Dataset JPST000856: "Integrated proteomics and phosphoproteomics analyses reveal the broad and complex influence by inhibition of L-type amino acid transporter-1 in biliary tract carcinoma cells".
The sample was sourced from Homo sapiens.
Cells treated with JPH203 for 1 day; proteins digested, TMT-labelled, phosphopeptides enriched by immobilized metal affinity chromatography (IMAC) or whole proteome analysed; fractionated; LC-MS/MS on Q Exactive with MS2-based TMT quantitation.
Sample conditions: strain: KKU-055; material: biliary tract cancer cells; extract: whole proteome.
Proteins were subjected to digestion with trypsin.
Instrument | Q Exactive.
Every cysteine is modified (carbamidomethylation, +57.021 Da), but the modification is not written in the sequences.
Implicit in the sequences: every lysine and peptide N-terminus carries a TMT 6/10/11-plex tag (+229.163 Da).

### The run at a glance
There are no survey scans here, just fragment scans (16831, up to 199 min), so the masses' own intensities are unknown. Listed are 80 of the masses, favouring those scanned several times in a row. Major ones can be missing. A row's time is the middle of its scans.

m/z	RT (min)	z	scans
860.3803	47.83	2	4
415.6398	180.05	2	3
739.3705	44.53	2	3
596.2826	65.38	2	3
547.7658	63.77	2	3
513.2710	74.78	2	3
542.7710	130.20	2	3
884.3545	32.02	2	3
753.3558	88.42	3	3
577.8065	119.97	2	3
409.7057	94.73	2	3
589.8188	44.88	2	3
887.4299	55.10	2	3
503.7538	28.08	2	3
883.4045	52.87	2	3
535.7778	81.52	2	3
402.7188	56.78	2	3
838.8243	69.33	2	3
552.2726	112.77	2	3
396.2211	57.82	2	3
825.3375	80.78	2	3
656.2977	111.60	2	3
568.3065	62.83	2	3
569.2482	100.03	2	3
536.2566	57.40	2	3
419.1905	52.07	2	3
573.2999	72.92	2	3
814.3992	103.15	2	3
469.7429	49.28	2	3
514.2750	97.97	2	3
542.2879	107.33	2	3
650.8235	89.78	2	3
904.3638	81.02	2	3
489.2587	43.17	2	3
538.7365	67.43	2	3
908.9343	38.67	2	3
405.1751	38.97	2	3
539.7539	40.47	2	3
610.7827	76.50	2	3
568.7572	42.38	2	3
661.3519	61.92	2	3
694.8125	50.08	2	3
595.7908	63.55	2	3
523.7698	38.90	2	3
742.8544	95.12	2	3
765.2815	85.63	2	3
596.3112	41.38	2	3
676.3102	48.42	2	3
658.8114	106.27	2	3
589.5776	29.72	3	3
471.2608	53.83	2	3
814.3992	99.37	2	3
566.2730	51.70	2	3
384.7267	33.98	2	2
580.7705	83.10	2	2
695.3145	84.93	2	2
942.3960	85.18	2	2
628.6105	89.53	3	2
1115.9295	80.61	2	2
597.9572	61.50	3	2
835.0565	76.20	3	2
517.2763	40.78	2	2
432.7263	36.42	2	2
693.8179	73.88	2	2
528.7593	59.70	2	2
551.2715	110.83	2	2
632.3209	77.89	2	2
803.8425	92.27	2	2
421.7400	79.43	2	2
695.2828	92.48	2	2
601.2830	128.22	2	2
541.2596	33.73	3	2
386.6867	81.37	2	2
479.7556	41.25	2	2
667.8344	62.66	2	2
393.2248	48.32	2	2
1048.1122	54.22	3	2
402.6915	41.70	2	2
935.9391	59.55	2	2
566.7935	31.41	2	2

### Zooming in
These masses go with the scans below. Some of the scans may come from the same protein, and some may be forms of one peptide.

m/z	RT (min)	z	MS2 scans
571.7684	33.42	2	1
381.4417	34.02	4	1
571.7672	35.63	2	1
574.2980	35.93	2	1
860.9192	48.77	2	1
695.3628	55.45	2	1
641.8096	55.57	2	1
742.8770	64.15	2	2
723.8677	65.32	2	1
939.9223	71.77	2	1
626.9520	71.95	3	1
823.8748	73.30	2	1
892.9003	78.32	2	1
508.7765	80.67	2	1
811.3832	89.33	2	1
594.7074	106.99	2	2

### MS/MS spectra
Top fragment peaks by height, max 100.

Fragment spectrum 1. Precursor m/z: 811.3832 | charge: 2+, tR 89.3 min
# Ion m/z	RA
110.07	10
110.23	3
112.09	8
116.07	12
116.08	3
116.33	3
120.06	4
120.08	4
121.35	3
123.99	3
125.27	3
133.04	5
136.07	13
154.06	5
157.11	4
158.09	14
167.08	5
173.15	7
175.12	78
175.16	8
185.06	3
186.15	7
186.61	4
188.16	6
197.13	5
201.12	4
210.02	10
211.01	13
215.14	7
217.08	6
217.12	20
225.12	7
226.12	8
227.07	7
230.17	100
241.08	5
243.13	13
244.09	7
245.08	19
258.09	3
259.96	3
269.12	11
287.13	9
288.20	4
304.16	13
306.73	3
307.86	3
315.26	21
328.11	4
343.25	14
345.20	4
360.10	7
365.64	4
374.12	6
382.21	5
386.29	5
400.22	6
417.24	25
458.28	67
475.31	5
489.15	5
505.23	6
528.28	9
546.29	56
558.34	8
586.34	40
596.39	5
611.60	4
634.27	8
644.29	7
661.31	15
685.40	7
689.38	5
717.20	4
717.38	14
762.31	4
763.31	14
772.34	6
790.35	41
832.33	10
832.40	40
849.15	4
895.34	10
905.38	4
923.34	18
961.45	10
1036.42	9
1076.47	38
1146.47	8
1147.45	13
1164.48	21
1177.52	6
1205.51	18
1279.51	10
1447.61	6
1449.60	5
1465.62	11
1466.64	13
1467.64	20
Candidate peptides:
  LDQMDEDELER (0.99)
Source protein: Thioredoxin domain-containing protein 9 (TXNDC9, O14530)
Fragment assignments:
ion	m/z
Imm-R-NH3	112.09
y1-H2O+	157.11
y1-NH3+	158.09
y1+	175.12
internal EL-CO	215.14
internal DE-CO	217.08
internal EL-H2O	225.12
internal DE-H2O	227.07
cleaved tag	230.17
internal EL	243.13
internal DQ	244.09
internal DE	245.08
y2-NH3+	287.13
y2+	304.16
a1+	315.26
b1+	343.25
internal DED	360.10
internal EDE	374.12
y3-NH3+	400.22
y3+	417.24
b2+	458.28
internal DEDE	489.15
y4-H2O+	528.28
y4+	546.29
a3+	558.34
b3+	586.34
y5-NH3+	644.29
y5+	661.31
a4+	689.38
b4+	717.38
y6-H2O+	772.34
y6+	790.35
b5+	832.40
y7+	905.38
b6+	961.45
y8+	1036.42
b7+	1076.47
y9-H2O+	1146.47
y9-NH3+	1147.45
y9+	1164.48
a8+	1177.52
b8+	1205.51
y10+	1279.51

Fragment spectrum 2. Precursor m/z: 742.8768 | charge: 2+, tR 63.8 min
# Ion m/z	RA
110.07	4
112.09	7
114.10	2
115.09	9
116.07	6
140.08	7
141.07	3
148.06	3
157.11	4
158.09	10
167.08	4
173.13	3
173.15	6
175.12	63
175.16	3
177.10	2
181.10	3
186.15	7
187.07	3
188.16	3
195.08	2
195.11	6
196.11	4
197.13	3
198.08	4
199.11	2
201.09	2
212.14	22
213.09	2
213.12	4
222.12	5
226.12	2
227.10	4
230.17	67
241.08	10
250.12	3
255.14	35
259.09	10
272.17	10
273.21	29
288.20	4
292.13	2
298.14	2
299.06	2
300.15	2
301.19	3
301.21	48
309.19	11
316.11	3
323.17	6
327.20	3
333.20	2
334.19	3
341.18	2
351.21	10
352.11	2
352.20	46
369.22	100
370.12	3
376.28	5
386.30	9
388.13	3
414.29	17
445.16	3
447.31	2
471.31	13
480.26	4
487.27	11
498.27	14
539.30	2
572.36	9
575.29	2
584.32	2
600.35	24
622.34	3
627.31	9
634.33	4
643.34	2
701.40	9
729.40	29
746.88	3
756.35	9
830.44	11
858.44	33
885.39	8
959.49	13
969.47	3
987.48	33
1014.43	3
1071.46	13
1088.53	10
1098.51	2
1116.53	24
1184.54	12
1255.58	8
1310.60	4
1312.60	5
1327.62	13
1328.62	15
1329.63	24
Candidate peptides:
  ALGEEEEEPPR (0.99)
Source protein: Zinc finger protein 428 (ZNF428, Q96B54)
Fragment assignments:
ion	m/z
Imm-R-NH3	112.09
y1-H2O+	157.11
y1-NH3+	158.09
y1+	175.12
internal GE	187.07
internal PP	195.11
internal EP-CO	199.11
internal EP	227.10
cleaved tag	230.17
internal EE-H2O	241.08
y2-NH3+	255.14
internal EE	259.09
y2+	272.17
a1+	273.21
internal LGE	300.15
b1+	301.21
internal GEE	316.11
y3-H2O+	351.21
y3-NH3+	352.20
y3+	369.22
internal EEE-H2O	370.12
a2+	386.30
internal EEE	388.13
b2+	414.29
internal GEEE	445.16
b3+	471.31
y4-H2O+	480.26
y4+	498.27
a4+	572.36
b4+	600.35
y5+	627.31
a5+	701.40
b5+	729.40
y6+	756.35
a6+	830.44
b6+	858.44
y7+	885.39
a7+	959.49
b7-H2O+	969.47
b7+	987.48
y8+	1014.43
y9+	1071.46
a8+	1088.53
b8-H2O+	1098.51
b8+	1116.53
y10+	1184.54

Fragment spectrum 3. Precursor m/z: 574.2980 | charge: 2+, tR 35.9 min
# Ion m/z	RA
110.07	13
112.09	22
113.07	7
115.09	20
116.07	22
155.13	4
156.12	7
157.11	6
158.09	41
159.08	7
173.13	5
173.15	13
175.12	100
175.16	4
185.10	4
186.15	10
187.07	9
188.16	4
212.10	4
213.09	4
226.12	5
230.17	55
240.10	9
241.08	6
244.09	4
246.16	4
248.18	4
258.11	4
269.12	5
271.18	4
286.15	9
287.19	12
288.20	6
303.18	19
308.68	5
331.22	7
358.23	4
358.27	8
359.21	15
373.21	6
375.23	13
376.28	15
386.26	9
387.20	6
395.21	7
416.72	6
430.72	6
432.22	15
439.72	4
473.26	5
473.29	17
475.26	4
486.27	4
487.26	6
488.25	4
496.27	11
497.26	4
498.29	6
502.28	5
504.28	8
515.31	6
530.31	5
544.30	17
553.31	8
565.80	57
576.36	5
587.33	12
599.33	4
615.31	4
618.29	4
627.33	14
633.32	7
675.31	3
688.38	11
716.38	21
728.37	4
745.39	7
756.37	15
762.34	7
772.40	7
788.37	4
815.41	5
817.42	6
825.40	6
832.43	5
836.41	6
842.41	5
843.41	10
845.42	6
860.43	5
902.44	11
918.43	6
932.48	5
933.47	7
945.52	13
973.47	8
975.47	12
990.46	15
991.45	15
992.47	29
Candidate peptides:
  GVSGGEEGAR (0.99)
Source protein: 6-phosphogluconate dehydrogenase, decarboxylating (PGD, P52209)
Fragment assignments:
ion	m/z
Imm-R-NH3	112.09
y1-H2O+	157.11
y1-NH3+	158.09
y1+	175.12
cleaved tag	230.17
internal EGA-H2O	240.10
internal GGE	244.09
y2+	246.16
internal EGA	258.11
y3-NH3+	286.15
b1+	287.19
y3+	303.18
a2+	358.27
b2+	386.26
y4+	432.22
b3+	473.29
b4+	530.31
b5+	587.33
y6+	618.29
y7+	675.31
a6+	688.38
b6+	716.38
y8+	762.34
a7+	817.42
b7+	845.42
b8+	902.44
b9+	973.47

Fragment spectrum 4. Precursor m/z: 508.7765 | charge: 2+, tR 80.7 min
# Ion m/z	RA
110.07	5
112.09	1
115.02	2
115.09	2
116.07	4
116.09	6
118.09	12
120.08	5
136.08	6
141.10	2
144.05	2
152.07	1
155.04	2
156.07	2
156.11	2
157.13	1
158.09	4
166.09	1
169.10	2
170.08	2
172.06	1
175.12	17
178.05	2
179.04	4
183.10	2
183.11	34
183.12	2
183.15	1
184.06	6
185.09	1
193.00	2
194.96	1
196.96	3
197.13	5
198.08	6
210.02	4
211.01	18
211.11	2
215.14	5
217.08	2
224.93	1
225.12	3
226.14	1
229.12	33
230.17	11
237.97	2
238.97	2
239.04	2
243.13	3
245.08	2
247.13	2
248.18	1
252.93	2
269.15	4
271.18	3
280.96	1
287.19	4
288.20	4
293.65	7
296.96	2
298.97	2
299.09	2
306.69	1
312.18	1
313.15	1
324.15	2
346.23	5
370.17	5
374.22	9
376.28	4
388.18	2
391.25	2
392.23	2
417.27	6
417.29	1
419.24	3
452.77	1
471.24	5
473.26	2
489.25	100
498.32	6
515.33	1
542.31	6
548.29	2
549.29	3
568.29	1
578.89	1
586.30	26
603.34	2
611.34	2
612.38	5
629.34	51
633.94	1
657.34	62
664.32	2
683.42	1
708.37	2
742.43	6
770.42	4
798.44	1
Candidate peptides:
  GSDPAIEV (0.99)
Source protein: Galactosylgalactosylxylosylprotein 3-beta-glucuronosyltransferase 3 (B3GAT3, O94766)
Fragment assignments:
ion	m/z
y1+	118.09
internal PA-CO	141.10
internal PA	169.10
internal IE-CO	215.14
internal IE-H2O	225.12
y2-H2O+	229.12
cleaved tag	230.17
internal IE	243.13
y2+	247.13
b1+	287.19
a2+	346.23
b2+	374.22
b3-H2O+	471.24
b3+	489.25
b4-H2O+	568.29
b4+	586.30
a5+	629.34
b5+	657.34
a6+	742.43
b6+	770.42

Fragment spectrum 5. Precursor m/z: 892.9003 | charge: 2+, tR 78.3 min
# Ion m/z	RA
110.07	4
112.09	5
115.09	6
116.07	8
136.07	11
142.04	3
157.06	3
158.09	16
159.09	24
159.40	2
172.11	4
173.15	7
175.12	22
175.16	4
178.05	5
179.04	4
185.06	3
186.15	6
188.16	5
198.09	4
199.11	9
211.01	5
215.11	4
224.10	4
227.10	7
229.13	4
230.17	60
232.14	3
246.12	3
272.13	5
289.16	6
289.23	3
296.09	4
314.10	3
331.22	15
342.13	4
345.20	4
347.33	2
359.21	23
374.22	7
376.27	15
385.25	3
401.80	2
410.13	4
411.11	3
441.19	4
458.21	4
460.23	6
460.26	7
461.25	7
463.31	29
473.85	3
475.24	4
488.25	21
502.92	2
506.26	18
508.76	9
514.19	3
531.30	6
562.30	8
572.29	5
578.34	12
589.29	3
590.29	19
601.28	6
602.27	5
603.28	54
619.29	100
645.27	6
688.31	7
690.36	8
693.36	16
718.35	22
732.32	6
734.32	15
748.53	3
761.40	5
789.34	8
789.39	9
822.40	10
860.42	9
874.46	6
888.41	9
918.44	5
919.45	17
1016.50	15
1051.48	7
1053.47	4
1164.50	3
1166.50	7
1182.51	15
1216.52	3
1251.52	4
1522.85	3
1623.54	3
Candidate peptides:
  EEN(+0.98)EGVYN(+0.98)GSWGGR (0.99)
Source protein: Alpha-aminoadipic semialdehyde dehydrogenase (ALDH7A1, P49419)
Fragment assignments:
ion	m/z
Imm-R-NH3	112.09
Imm-Y	136.07
y1-NH3+	158.09
Imm-W	159.09
y1+	175.12
y2-NH3+	215.11
cleaved tag	230.17
y2+	232.14
y3-NH3+	272.13
y3+	289.16
a1+	331.22
b1+	359.21
y4-NH3+	458.21
a2+	460.26
y4+	475.24
b2+	488.25
y6-H2O+	601.28
y6-NH3+	602.27
b3+	603.28
y6+	619.29
b4+	732.32
y7+	734.32
b5+	789.34
a6+	860.42
b6+	888.41
b7+	1051.48
y10+	1053.47
y11-H2O+	1164.50
b8+	1166.50
y11+	1182.51

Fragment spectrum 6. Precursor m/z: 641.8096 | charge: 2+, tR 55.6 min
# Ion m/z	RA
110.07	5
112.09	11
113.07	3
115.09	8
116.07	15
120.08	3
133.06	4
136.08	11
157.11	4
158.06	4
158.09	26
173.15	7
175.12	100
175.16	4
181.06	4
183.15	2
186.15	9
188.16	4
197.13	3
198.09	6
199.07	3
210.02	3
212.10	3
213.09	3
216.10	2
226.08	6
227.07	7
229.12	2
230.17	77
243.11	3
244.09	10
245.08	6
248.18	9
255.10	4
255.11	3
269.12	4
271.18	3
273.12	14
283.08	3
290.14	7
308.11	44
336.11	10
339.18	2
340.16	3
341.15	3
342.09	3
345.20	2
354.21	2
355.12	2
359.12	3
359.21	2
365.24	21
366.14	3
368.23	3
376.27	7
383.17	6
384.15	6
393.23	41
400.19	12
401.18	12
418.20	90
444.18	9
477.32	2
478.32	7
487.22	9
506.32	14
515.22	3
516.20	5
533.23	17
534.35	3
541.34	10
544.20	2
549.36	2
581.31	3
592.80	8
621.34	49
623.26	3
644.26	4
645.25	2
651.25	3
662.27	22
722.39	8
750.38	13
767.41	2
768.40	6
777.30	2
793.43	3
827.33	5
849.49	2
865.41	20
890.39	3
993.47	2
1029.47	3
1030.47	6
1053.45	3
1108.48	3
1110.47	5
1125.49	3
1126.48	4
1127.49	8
Candidate peptides:
  YIDEN(+0.98)QDR (0.99)
Source protein: Cytosolic non-specific dipeptidase (CNDP2, Q96KP4)
Fragment assignments:
ion	m/z
Imm-R-NH3	112.09
Imm-Y	136.08
y1-H2O+	157.11
y1-NH3+	158.09
y1+	175.12
internal N(+0.98)Q-CO	216.10
internal DE-H2O	227.07
internal ID	229.12
cleaved tag	230.17
internal N(+0.98)Q	244.09
internal DE	245.08
y2-NH3+	273.12
y2+	290.14
internal N(+0.98)QD	359.12
a1+	365.24
b1+	393.23
y3-H2O+	400.19
y3-NH3+	401.18
y3+	418.20
a2+	478.32
b2+	506.32
y4-H2O+	515.22
y4-NH3+	516.20
y4+	533.23
b3+	621.34
y5-H2O+	644.26
y5-NH3+	645.25
y5+	662.27
a4+	722.39
b4+	750.38
y6+	777.30
b5+	865.41
y7+	890.39
b6+	993.47

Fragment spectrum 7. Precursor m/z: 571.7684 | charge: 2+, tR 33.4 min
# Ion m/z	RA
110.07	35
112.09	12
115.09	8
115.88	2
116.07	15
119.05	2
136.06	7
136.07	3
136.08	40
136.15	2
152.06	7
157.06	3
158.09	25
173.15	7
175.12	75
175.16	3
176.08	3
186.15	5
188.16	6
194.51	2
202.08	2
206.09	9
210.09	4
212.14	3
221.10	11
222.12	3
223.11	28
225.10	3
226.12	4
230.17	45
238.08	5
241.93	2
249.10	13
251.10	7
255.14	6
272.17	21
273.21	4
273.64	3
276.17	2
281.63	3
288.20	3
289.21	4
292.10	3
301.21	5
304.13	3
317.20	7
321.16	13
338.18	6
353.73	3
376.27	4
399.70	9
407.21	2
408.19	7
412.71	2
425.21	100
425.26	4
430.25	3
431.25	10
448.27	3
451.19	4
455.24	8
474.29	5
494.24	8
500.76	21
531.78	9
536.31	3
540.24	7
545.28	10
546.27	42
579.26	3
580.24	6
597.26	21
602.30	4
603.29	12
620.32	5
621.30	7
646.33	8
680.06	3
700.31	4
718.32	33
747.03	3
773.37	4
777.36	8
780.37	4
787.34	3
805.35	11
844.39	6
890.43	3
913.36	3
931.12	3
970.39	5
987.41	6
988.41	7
Candidate peptides:
  SNDGN(+0.98)SYR (0.99)
Source protein: NADH dehydrogenase [ubiquinone] 1 alpha subcomplex subunit 10, mitochondrial (NDUFA10, O95299)
Fragment assignments:
ion	m/z
Imm-R-NH3	112.09
Imm-Y	136.08
y1-NH3+	158.09
y1+	175.12
internal SY-CO	223.11
cleaved tag	230.17
internal SY	251.10
a1+	289.21
b1+	317.20
y2-NH3+	321.16
y2+	338.18
y3-H2O+	407.21
y3-NH3+	408.19
y3+	425.21
b2+	431.25
y4+	540.24
b3+	546.27
y5-H2O+	579.26
y5-NH3+	580.24
y5+	597.26
b4+	603.29
b5-H2O+	700.31
b5+	718.32
a6+	777.36
b6-H2O+	787.34
b6+	805.35

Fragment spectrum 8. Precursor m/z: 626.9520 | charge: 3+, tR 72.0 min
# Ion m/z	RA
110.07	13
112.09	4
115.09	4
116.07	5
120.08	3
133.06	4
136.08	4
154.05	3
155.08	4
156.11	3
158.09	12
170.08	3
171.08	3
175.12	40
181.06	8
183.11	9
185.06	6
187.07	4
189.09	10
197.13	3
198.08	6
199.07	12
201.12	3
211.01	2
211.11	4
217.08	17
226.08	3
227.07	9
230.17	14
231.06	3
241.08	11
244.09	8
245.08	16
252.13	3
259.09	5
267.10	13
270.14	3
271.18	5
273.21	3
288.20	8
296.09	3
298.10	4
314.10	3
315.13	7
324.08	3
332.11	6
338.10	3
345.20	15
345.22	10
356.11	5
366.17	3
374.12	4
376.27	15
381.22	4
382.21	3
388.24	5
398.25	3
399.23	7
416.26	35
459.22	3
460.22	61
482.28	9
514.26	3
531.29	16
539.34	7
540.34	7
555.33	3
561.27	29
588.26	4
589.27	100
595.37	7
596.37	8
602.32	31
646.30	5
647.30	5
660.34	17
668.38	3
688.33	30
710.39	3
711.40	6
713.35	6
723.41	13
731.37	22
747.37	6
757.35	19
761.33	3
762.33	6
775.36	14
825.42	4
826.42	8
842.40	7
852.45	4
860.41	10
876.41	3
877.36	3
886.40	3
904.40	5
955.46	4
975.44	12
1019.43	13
Candidate peptides:
  DDEVSEDEEADQLR (0.99)
Source protein: Peroxisomal leader peptide-processing protease (TYSND1, Q2T9J0)
Fragment assignments:
ion	m/z
Imm-R-NH3	112.09
y1-NH3+	158.09
y1+	175.12
internal AD	187.07
internal SE-CO	189.09
internal SE-H2O	199.07
internal SE	217.08
internal DE-H2O	227.07
cleaved tag	230.17
internal EE-H2O	241.08
internal DQ	244.09
internal DE	245.08
internal EE	259.09
y2-NH3+	271.18
y2+	288.20
internal SED-H2O	314.10
internal ADQ	315.13
internal SED	332.11
b1+	345.20
internal EDE-H2O	356.11
internal EDE	374.12
y3-H2O+	398.25
y3-NH3+	399.23
y3+	416.26
b2+	460.22
y4-NH3+	514.26
y4+	531.29
a3+	561.27
b3+	589.27
y5+	602.32
a4+	660.34
b4+	688.33
y6-H2O+	713.35
y6+	731.37
a5+	747.37
b5-H2O+	757.35
b5+	775.36
y7-H2O+	842.40
y7+	860.41
a6+	876.41
b6-H2O+	886.40
b6+	904.40
y8+	975.44
b7+	1019.43

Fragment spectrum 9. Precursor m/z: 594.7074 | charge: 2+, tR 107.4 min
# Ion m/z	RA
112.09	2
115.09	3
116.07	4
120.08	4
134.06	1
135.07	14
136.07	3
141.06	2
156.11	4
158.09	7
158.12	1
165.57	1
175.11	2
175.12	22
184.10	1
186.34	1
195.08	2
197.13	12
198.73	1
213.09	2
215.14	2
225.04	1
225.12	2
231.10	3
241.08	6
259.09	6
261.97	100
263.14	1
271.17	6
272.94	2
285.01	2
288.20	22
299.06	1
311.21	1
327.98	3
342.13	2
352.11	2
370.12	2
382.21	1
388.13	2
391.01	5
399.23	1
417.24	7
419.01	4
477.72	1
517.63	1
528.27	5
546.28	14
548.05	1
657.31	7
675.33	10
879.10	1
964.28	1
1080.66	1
Candidate peptides: unknown

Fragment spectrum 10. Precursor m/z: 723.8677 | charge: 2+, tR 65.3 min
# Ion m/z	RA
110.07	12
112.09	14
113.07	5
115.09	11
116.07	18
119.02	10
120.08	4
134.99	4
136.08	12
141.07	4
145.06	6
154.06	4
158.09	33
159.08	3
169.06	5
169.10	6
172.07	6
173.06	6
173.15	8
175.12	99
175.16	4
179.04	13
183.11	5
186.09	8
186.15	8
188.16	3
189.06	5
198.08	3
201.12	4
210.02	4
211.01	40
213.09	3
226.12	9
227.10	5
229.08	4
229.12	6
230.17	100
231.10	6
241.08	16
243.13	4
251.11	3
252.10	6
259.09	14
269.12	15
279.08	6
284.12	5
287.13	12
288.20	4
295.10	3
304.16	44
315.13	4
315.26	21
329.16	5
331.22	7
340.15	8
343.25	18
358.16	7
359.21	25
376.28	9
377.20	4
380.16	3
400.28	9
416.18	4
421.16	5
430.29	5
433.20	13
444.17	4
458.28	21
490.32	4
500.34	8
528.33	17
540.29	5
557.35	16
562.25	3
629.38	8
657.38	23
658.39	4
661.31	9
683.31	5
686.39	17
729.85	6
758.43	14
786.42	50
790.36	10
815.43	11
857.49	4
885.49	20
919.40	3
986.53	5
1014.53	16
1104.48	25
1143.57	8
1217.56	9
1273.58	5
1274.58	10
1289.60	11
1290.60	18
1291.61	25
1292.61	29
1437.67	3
Candidate peptides:
  LGQEEVEEER (0.99)
Source protein: Peroxisomal leader peptide-processing protease (TYSND1, Q2T9J0)
Fragment assignments:
ion	m/z
Imm-R-NH3	112.09
y1-NH3+	158.09
y1+	175.12
cleaved tag	230.17
y2-NH3+	287.13
y2+	304.16
internal GQE	315.13
a1+	315.26
internal EEV-H2O	340.15
b1+	343.25
internal EEV	358.16
b2+	400.28
y3-NH3+	416.18
y3+	433.20
internal GQEE	444.17
a3+	500.34
b3+	528.33
y4+	562.25
a4+	629.38
b4+	657.38
y5+	661.31
a5+	758.43
b5+	786.42
y6+	790.36
a6+	857.49
b6+	885.49
y7+	919.40
a7+	986.53
b7+	1014.53
y9+	1104.48
b8+	1143.57

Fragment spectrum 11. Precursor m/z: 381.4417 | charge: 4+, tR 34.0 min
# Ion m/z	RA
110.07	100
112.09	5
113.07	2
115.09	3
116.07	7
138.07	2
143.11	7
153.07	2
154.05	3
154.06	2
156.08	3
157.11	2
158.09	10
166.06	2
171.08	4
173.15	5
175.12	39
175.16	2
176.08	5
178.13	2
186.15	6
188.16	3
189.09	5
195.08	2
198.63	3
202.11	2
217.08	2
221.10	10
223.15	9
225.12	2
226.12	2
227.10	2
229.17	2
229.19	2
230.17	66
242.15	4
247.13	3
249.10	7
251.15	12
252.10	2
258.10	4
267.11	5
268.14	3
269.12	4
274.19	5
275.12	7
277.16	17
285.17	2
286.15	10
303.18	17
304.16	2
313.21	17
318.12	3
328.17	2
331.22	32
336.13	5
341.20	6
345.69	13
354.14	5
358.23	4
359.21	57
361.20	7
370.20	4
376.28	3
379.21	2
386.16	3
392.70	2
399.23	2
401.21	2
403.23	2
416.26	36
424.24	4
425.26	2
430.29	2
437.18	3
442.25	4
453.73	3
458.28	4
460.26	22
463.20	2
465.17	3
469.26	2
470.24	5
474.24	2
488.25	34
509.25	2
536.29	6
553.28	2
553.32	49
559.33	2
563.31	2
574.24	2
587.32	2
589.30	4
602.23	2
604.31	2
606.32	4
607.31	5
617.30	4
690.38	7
Candidate peptides:
  EEESEHHLQR (0.99)
Source protein: Enhancer of polycomb homolog 1 (EPC1, Q9H2F5) (or a close relative)
Fragment assignments:
ion	m/z
Imm-H	110.07
Imm-R-NH3	112.09
y1-H2O+	157.11
y1-NH3+	158.09
y1+	175.12
internal ES-CO	189.09
internal ES	217.08
internal HL-CO	223.15
cleaved tag	230.17
internal LQ	242.15
internal HH-CO	247.13
internal EH-H2O	249.10
internal HL	251.15
internal EH	267.11
internal HH	275.12
y4++	277.16
y2-H2O+	285.17
y2-NH3+	286.15
y2+	303.18
a1+	331.22
internal SEH-H2O	336.13
y5++	345.69
internal SEH	354.14
b1+	359.21
internal HLQ	379.21
y3-NH3+	399.23
y6-H2O++	401.21
y3+	416.26
y7++	453.73
a2+	460.26
b2-H2O+	470.24
b2+	488.25
y8-H2O++	509.25
y4-NH3+	536.29
y4+	553.32
a3+	589.30
b3+	617.30
y5+	690.38

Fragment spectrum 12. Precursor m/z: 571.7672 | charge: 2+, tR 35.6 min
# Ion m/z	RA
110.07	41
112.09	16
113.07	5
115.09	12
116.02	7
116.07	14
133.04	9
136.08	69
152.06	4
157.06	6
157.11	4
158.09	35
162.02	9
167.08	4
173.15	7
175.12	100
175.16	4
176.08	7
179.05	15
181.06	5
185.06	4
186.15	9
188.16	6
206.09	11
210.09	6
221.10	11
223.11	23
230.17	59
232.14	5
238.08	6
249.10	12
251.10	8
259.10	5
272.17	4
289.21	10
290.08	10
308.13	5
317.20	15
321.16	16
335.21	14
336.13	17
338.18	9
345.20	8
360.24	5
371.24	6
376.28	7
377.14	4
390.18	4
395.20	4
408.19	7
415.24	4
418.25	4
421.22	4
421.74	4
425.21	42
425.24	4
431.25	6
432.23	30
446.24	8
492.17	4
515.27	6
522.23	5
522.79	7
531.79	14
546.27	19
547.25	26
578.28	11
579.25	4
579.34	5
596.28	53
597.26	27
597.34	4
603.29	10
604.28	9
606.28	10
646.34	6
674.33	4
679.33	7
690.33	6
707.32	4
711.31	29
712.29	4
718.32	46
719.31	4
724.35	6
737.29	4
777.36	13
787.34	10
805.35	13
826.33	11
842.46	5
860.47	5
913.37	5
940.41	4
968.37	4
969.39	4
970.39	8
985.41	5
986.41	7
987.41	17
Same precursor as scan 7, but 2 min later. A modification may sit on another residue here, which would move the fragments between the two sites. The peaks in common include that scan's b1+, b5+, b6+, y1+, y2+ and y3+.
Candidate peptides:
  SN(+0.98)DGNSYR (0.90)
  SNDGN(+0.98)SYR (0.10)
Source protein: NADH dehydrogenase [ubiquinone] 1 alpha subcomplex subunit 10, mitochondrial (NDUFA10, O95299)
Fragment assignments for the leading candidate:
ion	m/z
Imm-R-NH3	112.09
Imm-Y	136.08
y1-H2O+	157.11
y1-NH3+	158.09
y1+	175.12
internal SY-CO	223.11
cleaved tag	230.17
internal SY	251.10
internal GNS	259.10
a1+	289.21
b1+	317.20
y2-NH3+	321.16
y2+	338.18
y3-NH3+	408.19
y3+	425.21
b2+	432.23
y4-NH3+	522.23
b3+	547.25
y5-NH3+	579.25
y5+	596.28
b4+	604.28
a5+	690.33
y6+	711.31
b5+	718.32
a6+	777.36
b6-H2O+	787.34
b6+	805.35
y7+	826.33

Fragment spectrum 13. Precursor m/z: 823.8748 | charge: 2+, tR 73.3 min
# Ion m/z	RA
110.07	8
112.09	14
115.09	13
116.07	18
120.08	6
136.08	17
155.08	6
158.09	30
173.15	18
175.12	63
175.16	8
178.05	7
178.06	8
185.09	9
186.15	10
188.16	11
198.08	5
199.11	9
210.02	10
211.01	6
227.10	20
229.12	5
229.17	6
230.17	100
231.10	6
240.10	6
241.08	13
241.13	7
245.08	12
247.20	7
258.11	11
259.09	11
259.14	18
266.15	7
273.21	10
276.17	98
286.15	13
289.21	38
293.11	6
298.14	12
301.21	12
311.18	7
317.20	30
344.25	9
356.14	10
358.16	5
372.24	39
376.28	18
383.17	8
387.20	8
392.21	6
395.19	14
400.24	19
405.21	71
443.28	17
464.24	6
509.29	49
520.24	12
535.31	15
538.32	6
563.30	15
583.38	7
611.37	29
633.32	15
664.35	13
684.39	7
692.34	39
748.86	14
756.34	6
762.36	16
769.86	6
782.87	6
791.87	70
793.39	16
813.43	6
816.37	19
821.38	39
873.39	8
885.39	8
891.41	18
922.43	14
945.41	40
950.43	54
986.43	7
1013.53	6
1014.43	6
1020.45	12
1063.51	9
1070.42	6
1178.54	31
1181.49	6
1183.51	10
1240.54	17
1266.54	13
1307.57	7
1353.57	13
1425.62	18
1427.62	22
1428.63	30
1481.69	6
Candidate peptides:
  SM(+15.99)YEEEIN(+0.98)ETR (0.99)
Source protein: Lamin-B1 (LMNB1, P20700)
Fragment assignments:
ion	m/z
Imm-R-NH3	112.09
Imm-Y	136.08
y1-NH3+	158.09
y1+	175.12
cleaved tag	230.17
y2-NH3+	259.14
y2+	276.17
a1+	289.21
b1+	317.20
internal EIN(+0.98)	358.16
y3-H2O+	387.20
b2-CH4SO+	400.24
y3+	405.21
b2+	464.24
y4+	520.24
b3-CH4SO+	563.30
y5+	633.32
b4-CH4SO+	692.34
b4+	756.34
y6+	762.36
parent-CH4SO++	791.87
b5-CH4SO+	821.38
y7-H2O+	873.39
b5+	885.39
y7+	891.41
b6-CH4SO+	950.43
a6+	986.43
b6+	1014.43
y8+	1020.45
b7-CH4SO+	1063.51
b8-CH4SO+	1178.54
y9+	1183.51
y10-CH4SO+	1266.54
b9-H2O+	1353.57

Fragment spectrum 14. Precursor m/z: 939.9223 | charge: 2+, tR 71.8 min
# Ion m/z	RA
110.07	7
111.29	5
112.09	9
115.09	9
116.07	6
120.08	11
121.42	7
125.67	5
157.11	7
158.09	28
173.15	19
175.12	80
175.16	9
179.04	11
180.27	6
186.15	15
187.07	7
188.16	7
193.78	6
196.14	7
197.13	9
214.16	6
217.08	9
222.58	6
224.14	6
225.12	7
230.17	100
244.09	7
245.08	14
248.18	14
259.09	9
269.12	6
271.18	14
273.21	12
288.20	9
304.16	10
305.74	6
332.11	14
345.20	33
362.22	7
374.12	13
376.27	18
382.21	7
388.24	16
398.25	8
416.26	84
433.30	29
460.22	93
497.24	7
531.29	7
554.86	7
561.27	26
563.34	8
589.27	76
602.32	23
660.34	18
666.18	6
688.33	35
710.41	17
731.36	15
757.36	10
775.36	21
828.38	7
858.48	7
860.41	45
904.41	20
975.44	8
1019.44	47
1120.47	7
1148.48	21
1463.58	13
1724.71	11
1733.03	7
The same neutral mass as scan 8, at another charge and at about the same time. Recurring here: scan 8's y1+, y2+, y3+, y4+, y5+, y6+, y7+ and y8+.
Candidate peptides:
  DDEVSEDEEADQLR (0.99)
Source protein: Peroxisomal leader peptide-processing protease (TYSND1, Q2T9J0)
Fragment assignments:
ion	m/z
Imm-R-NH3	112.09
y1-H2O+	157.11
y1-NH3+	158.09
y1+	175.12
internal AD	187.07
internal SE	217.08
cleaved tag	230.17
internal DQ	244.09
internal DE	245.08
internal EE	259.09
y2-NH3+	271.18
y2+	288.20
internal SED	332.11
b1+	345.20
internal EDE	374.12
y3-H2O+	398.25
y3+	416.26
b2+	460.22
y4+	531.29
a3+	561.27
b3+	589.27
y5+	602.32
a4+	660.34
b4+	688.33
y6+	731.36
b5-H2O+	757.36
b5+	775.36
y7+	860.41
b6+	904.41
y8+	975.44
b7+	1019.44
b8+	1148.48
b11+	1463.58

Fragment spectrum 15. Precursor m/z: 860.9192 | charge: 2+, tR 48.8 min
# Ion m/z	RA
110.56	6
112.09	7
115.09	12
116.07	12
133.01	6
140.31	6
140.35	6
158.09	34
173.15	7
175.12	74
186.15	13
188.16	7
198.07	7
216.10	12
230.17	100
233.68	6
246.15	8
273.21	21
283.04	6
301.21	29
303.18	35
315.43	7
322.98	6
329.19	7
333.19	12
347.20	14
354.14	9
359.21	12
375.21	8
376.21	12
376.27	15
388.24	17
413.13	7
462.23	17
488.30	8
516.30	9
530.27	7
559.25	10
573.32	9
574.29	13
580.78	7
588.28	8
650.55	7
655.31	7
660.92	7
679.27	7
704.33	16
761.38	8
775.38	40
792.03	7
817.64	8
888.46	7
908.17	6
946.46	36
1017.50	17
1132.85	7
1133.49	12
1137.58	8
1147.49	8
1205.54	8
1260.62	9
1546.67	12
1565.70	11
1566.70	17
Candidate peptides:
  ASQGSDLEQNEASR (0.99)
Source protein: Selenocysteine insertion sequence-binding protein 2 (SECISBP2, Q96T21)
Fragment assignments:
ion	m/z
Imm-R-NH3	112.09
y1-NH3+	158.09
y1+	175.12
internal SQ	216.10
cleaved tag	230.17
a1+	273.21
b1+	301.21
y3+	333.19
b2+	388.24
y4+	462.23
a3+	488.30
b3+	516.30
y5-NH3+	559.25
b4+	573.32
y6+	704.33
b6+	775.38
b7+	888.46
y8+	946.46
b8+	1017.50
y11+	1205.54

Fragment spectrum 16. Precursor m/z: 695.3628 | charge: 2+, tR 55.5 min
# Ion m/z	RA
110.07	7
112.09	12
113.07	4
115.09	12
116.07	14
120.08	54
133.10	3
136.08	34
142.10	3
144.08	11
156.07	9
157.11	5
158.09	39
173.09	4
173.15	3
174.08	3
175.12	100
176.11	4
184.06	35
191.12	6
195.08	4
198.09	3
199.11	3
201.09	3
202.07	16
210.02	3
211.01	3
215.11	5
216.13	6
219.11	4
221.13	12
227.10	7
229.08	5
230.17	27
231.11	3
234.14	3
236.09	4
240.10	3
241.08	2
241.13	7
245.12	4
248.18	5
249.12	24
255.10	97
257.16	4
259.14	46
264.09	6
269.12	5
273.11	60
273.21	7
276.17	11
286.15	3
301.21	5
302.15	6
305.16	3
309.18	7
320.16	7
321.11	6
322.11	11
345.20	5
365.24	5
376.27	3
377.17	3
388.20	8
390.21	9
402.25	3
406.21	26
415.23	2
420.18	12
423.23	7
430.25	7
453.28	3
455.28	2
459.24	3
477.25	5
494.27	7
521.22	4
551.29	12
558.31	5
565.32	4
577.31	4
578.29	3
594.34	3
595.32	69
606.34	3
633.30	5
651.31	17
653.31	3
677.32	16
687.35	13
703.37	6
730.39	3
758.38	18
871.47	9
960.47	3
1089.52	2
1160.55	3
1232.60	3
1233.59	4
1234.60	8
Candidate peptides:
  AEQEALESQR (0.99)
Source protein: Centrosome-associated protein 350 (CEP350, Q5VT06)
Fragment assignments:
ion	m/z
Imm-R-NH3	112.09
y1-H2O+	157.11
y1-NH3+	158.09
y1+	175.12
cleaved tag	230.17
a1+	273.21
y2-NH3+	286.15
b1+	301.21
y3+	390.21
a2+	402.25
b2+	430.25
b3+	558.31
b4+	687.35
y6+	703.37
a5+	730.39
b5+	758.38
b6+	871.47
y8+	960.47
y9+	1089.52

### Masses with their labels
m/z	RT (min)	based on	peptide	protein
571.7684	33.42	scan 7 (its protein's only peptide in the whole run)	SNDGN(+0.98)SYR	NDUFA10 (rests on one peptide)
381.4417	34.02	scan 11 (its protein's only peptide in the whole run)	EEESEHHLQR	EPC1 (or a close relative) (rests on one peptide)
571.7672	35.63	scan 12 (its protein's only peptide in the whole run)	SN(+0.98)DGNSYR (site uncertain)	NDUFA10 (rests on one peptide)
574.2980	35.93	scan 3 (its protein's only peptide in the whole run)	GVSGGEEGAR	PGD (rests on one peptide)
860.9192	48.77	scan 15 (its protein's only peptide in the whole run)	ASQGSDLEQNEASR	SECISBP2 (rests on one peptide)
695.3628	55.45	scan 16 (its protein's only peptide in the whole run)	AEQEALESQR	CEP350 (rests on one peptide)
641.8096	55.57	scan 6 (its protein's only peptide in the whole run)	YIDEN(+0.98)QDR	CNDP2 (rests on one peptide)
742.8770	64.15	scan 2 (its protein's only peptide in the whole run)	ALGEEEEEPPR	ZNF428 (rests on one peptide)
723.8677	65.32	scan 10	LGQEEVEEER	TYSND1
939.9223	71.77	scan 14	DDEVSEDEEADQLR	TYSND1
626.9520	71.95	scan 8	DDEVSEDEEADQLR	TYSND1
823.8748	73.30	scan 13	SM(+15.99)YEEEIN(+0.98)ETR	LMNB1
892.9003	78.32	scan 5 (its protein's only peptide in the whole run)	EEN(+0.98)EGVYN(+0.98)GSWGGR	ALDH7A1 (rests on one peptide)
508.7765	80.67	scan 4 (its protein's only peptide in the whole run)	GSDPAIEV	B3GAT3 (rests on one peptide)
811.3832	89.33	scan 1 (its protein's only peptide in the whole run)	LDQMDEDELER	TXNDC9 (rests on one peptide)
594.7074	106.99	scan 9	not assigned	-

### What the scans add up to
- Scans 8, 10 and 14: 2 peptides of Peroxisomal leader peptide-processing protease (TYSND1, Q2T9J0). These scans cover residues 167-180 and 192-201 of its 566 residues.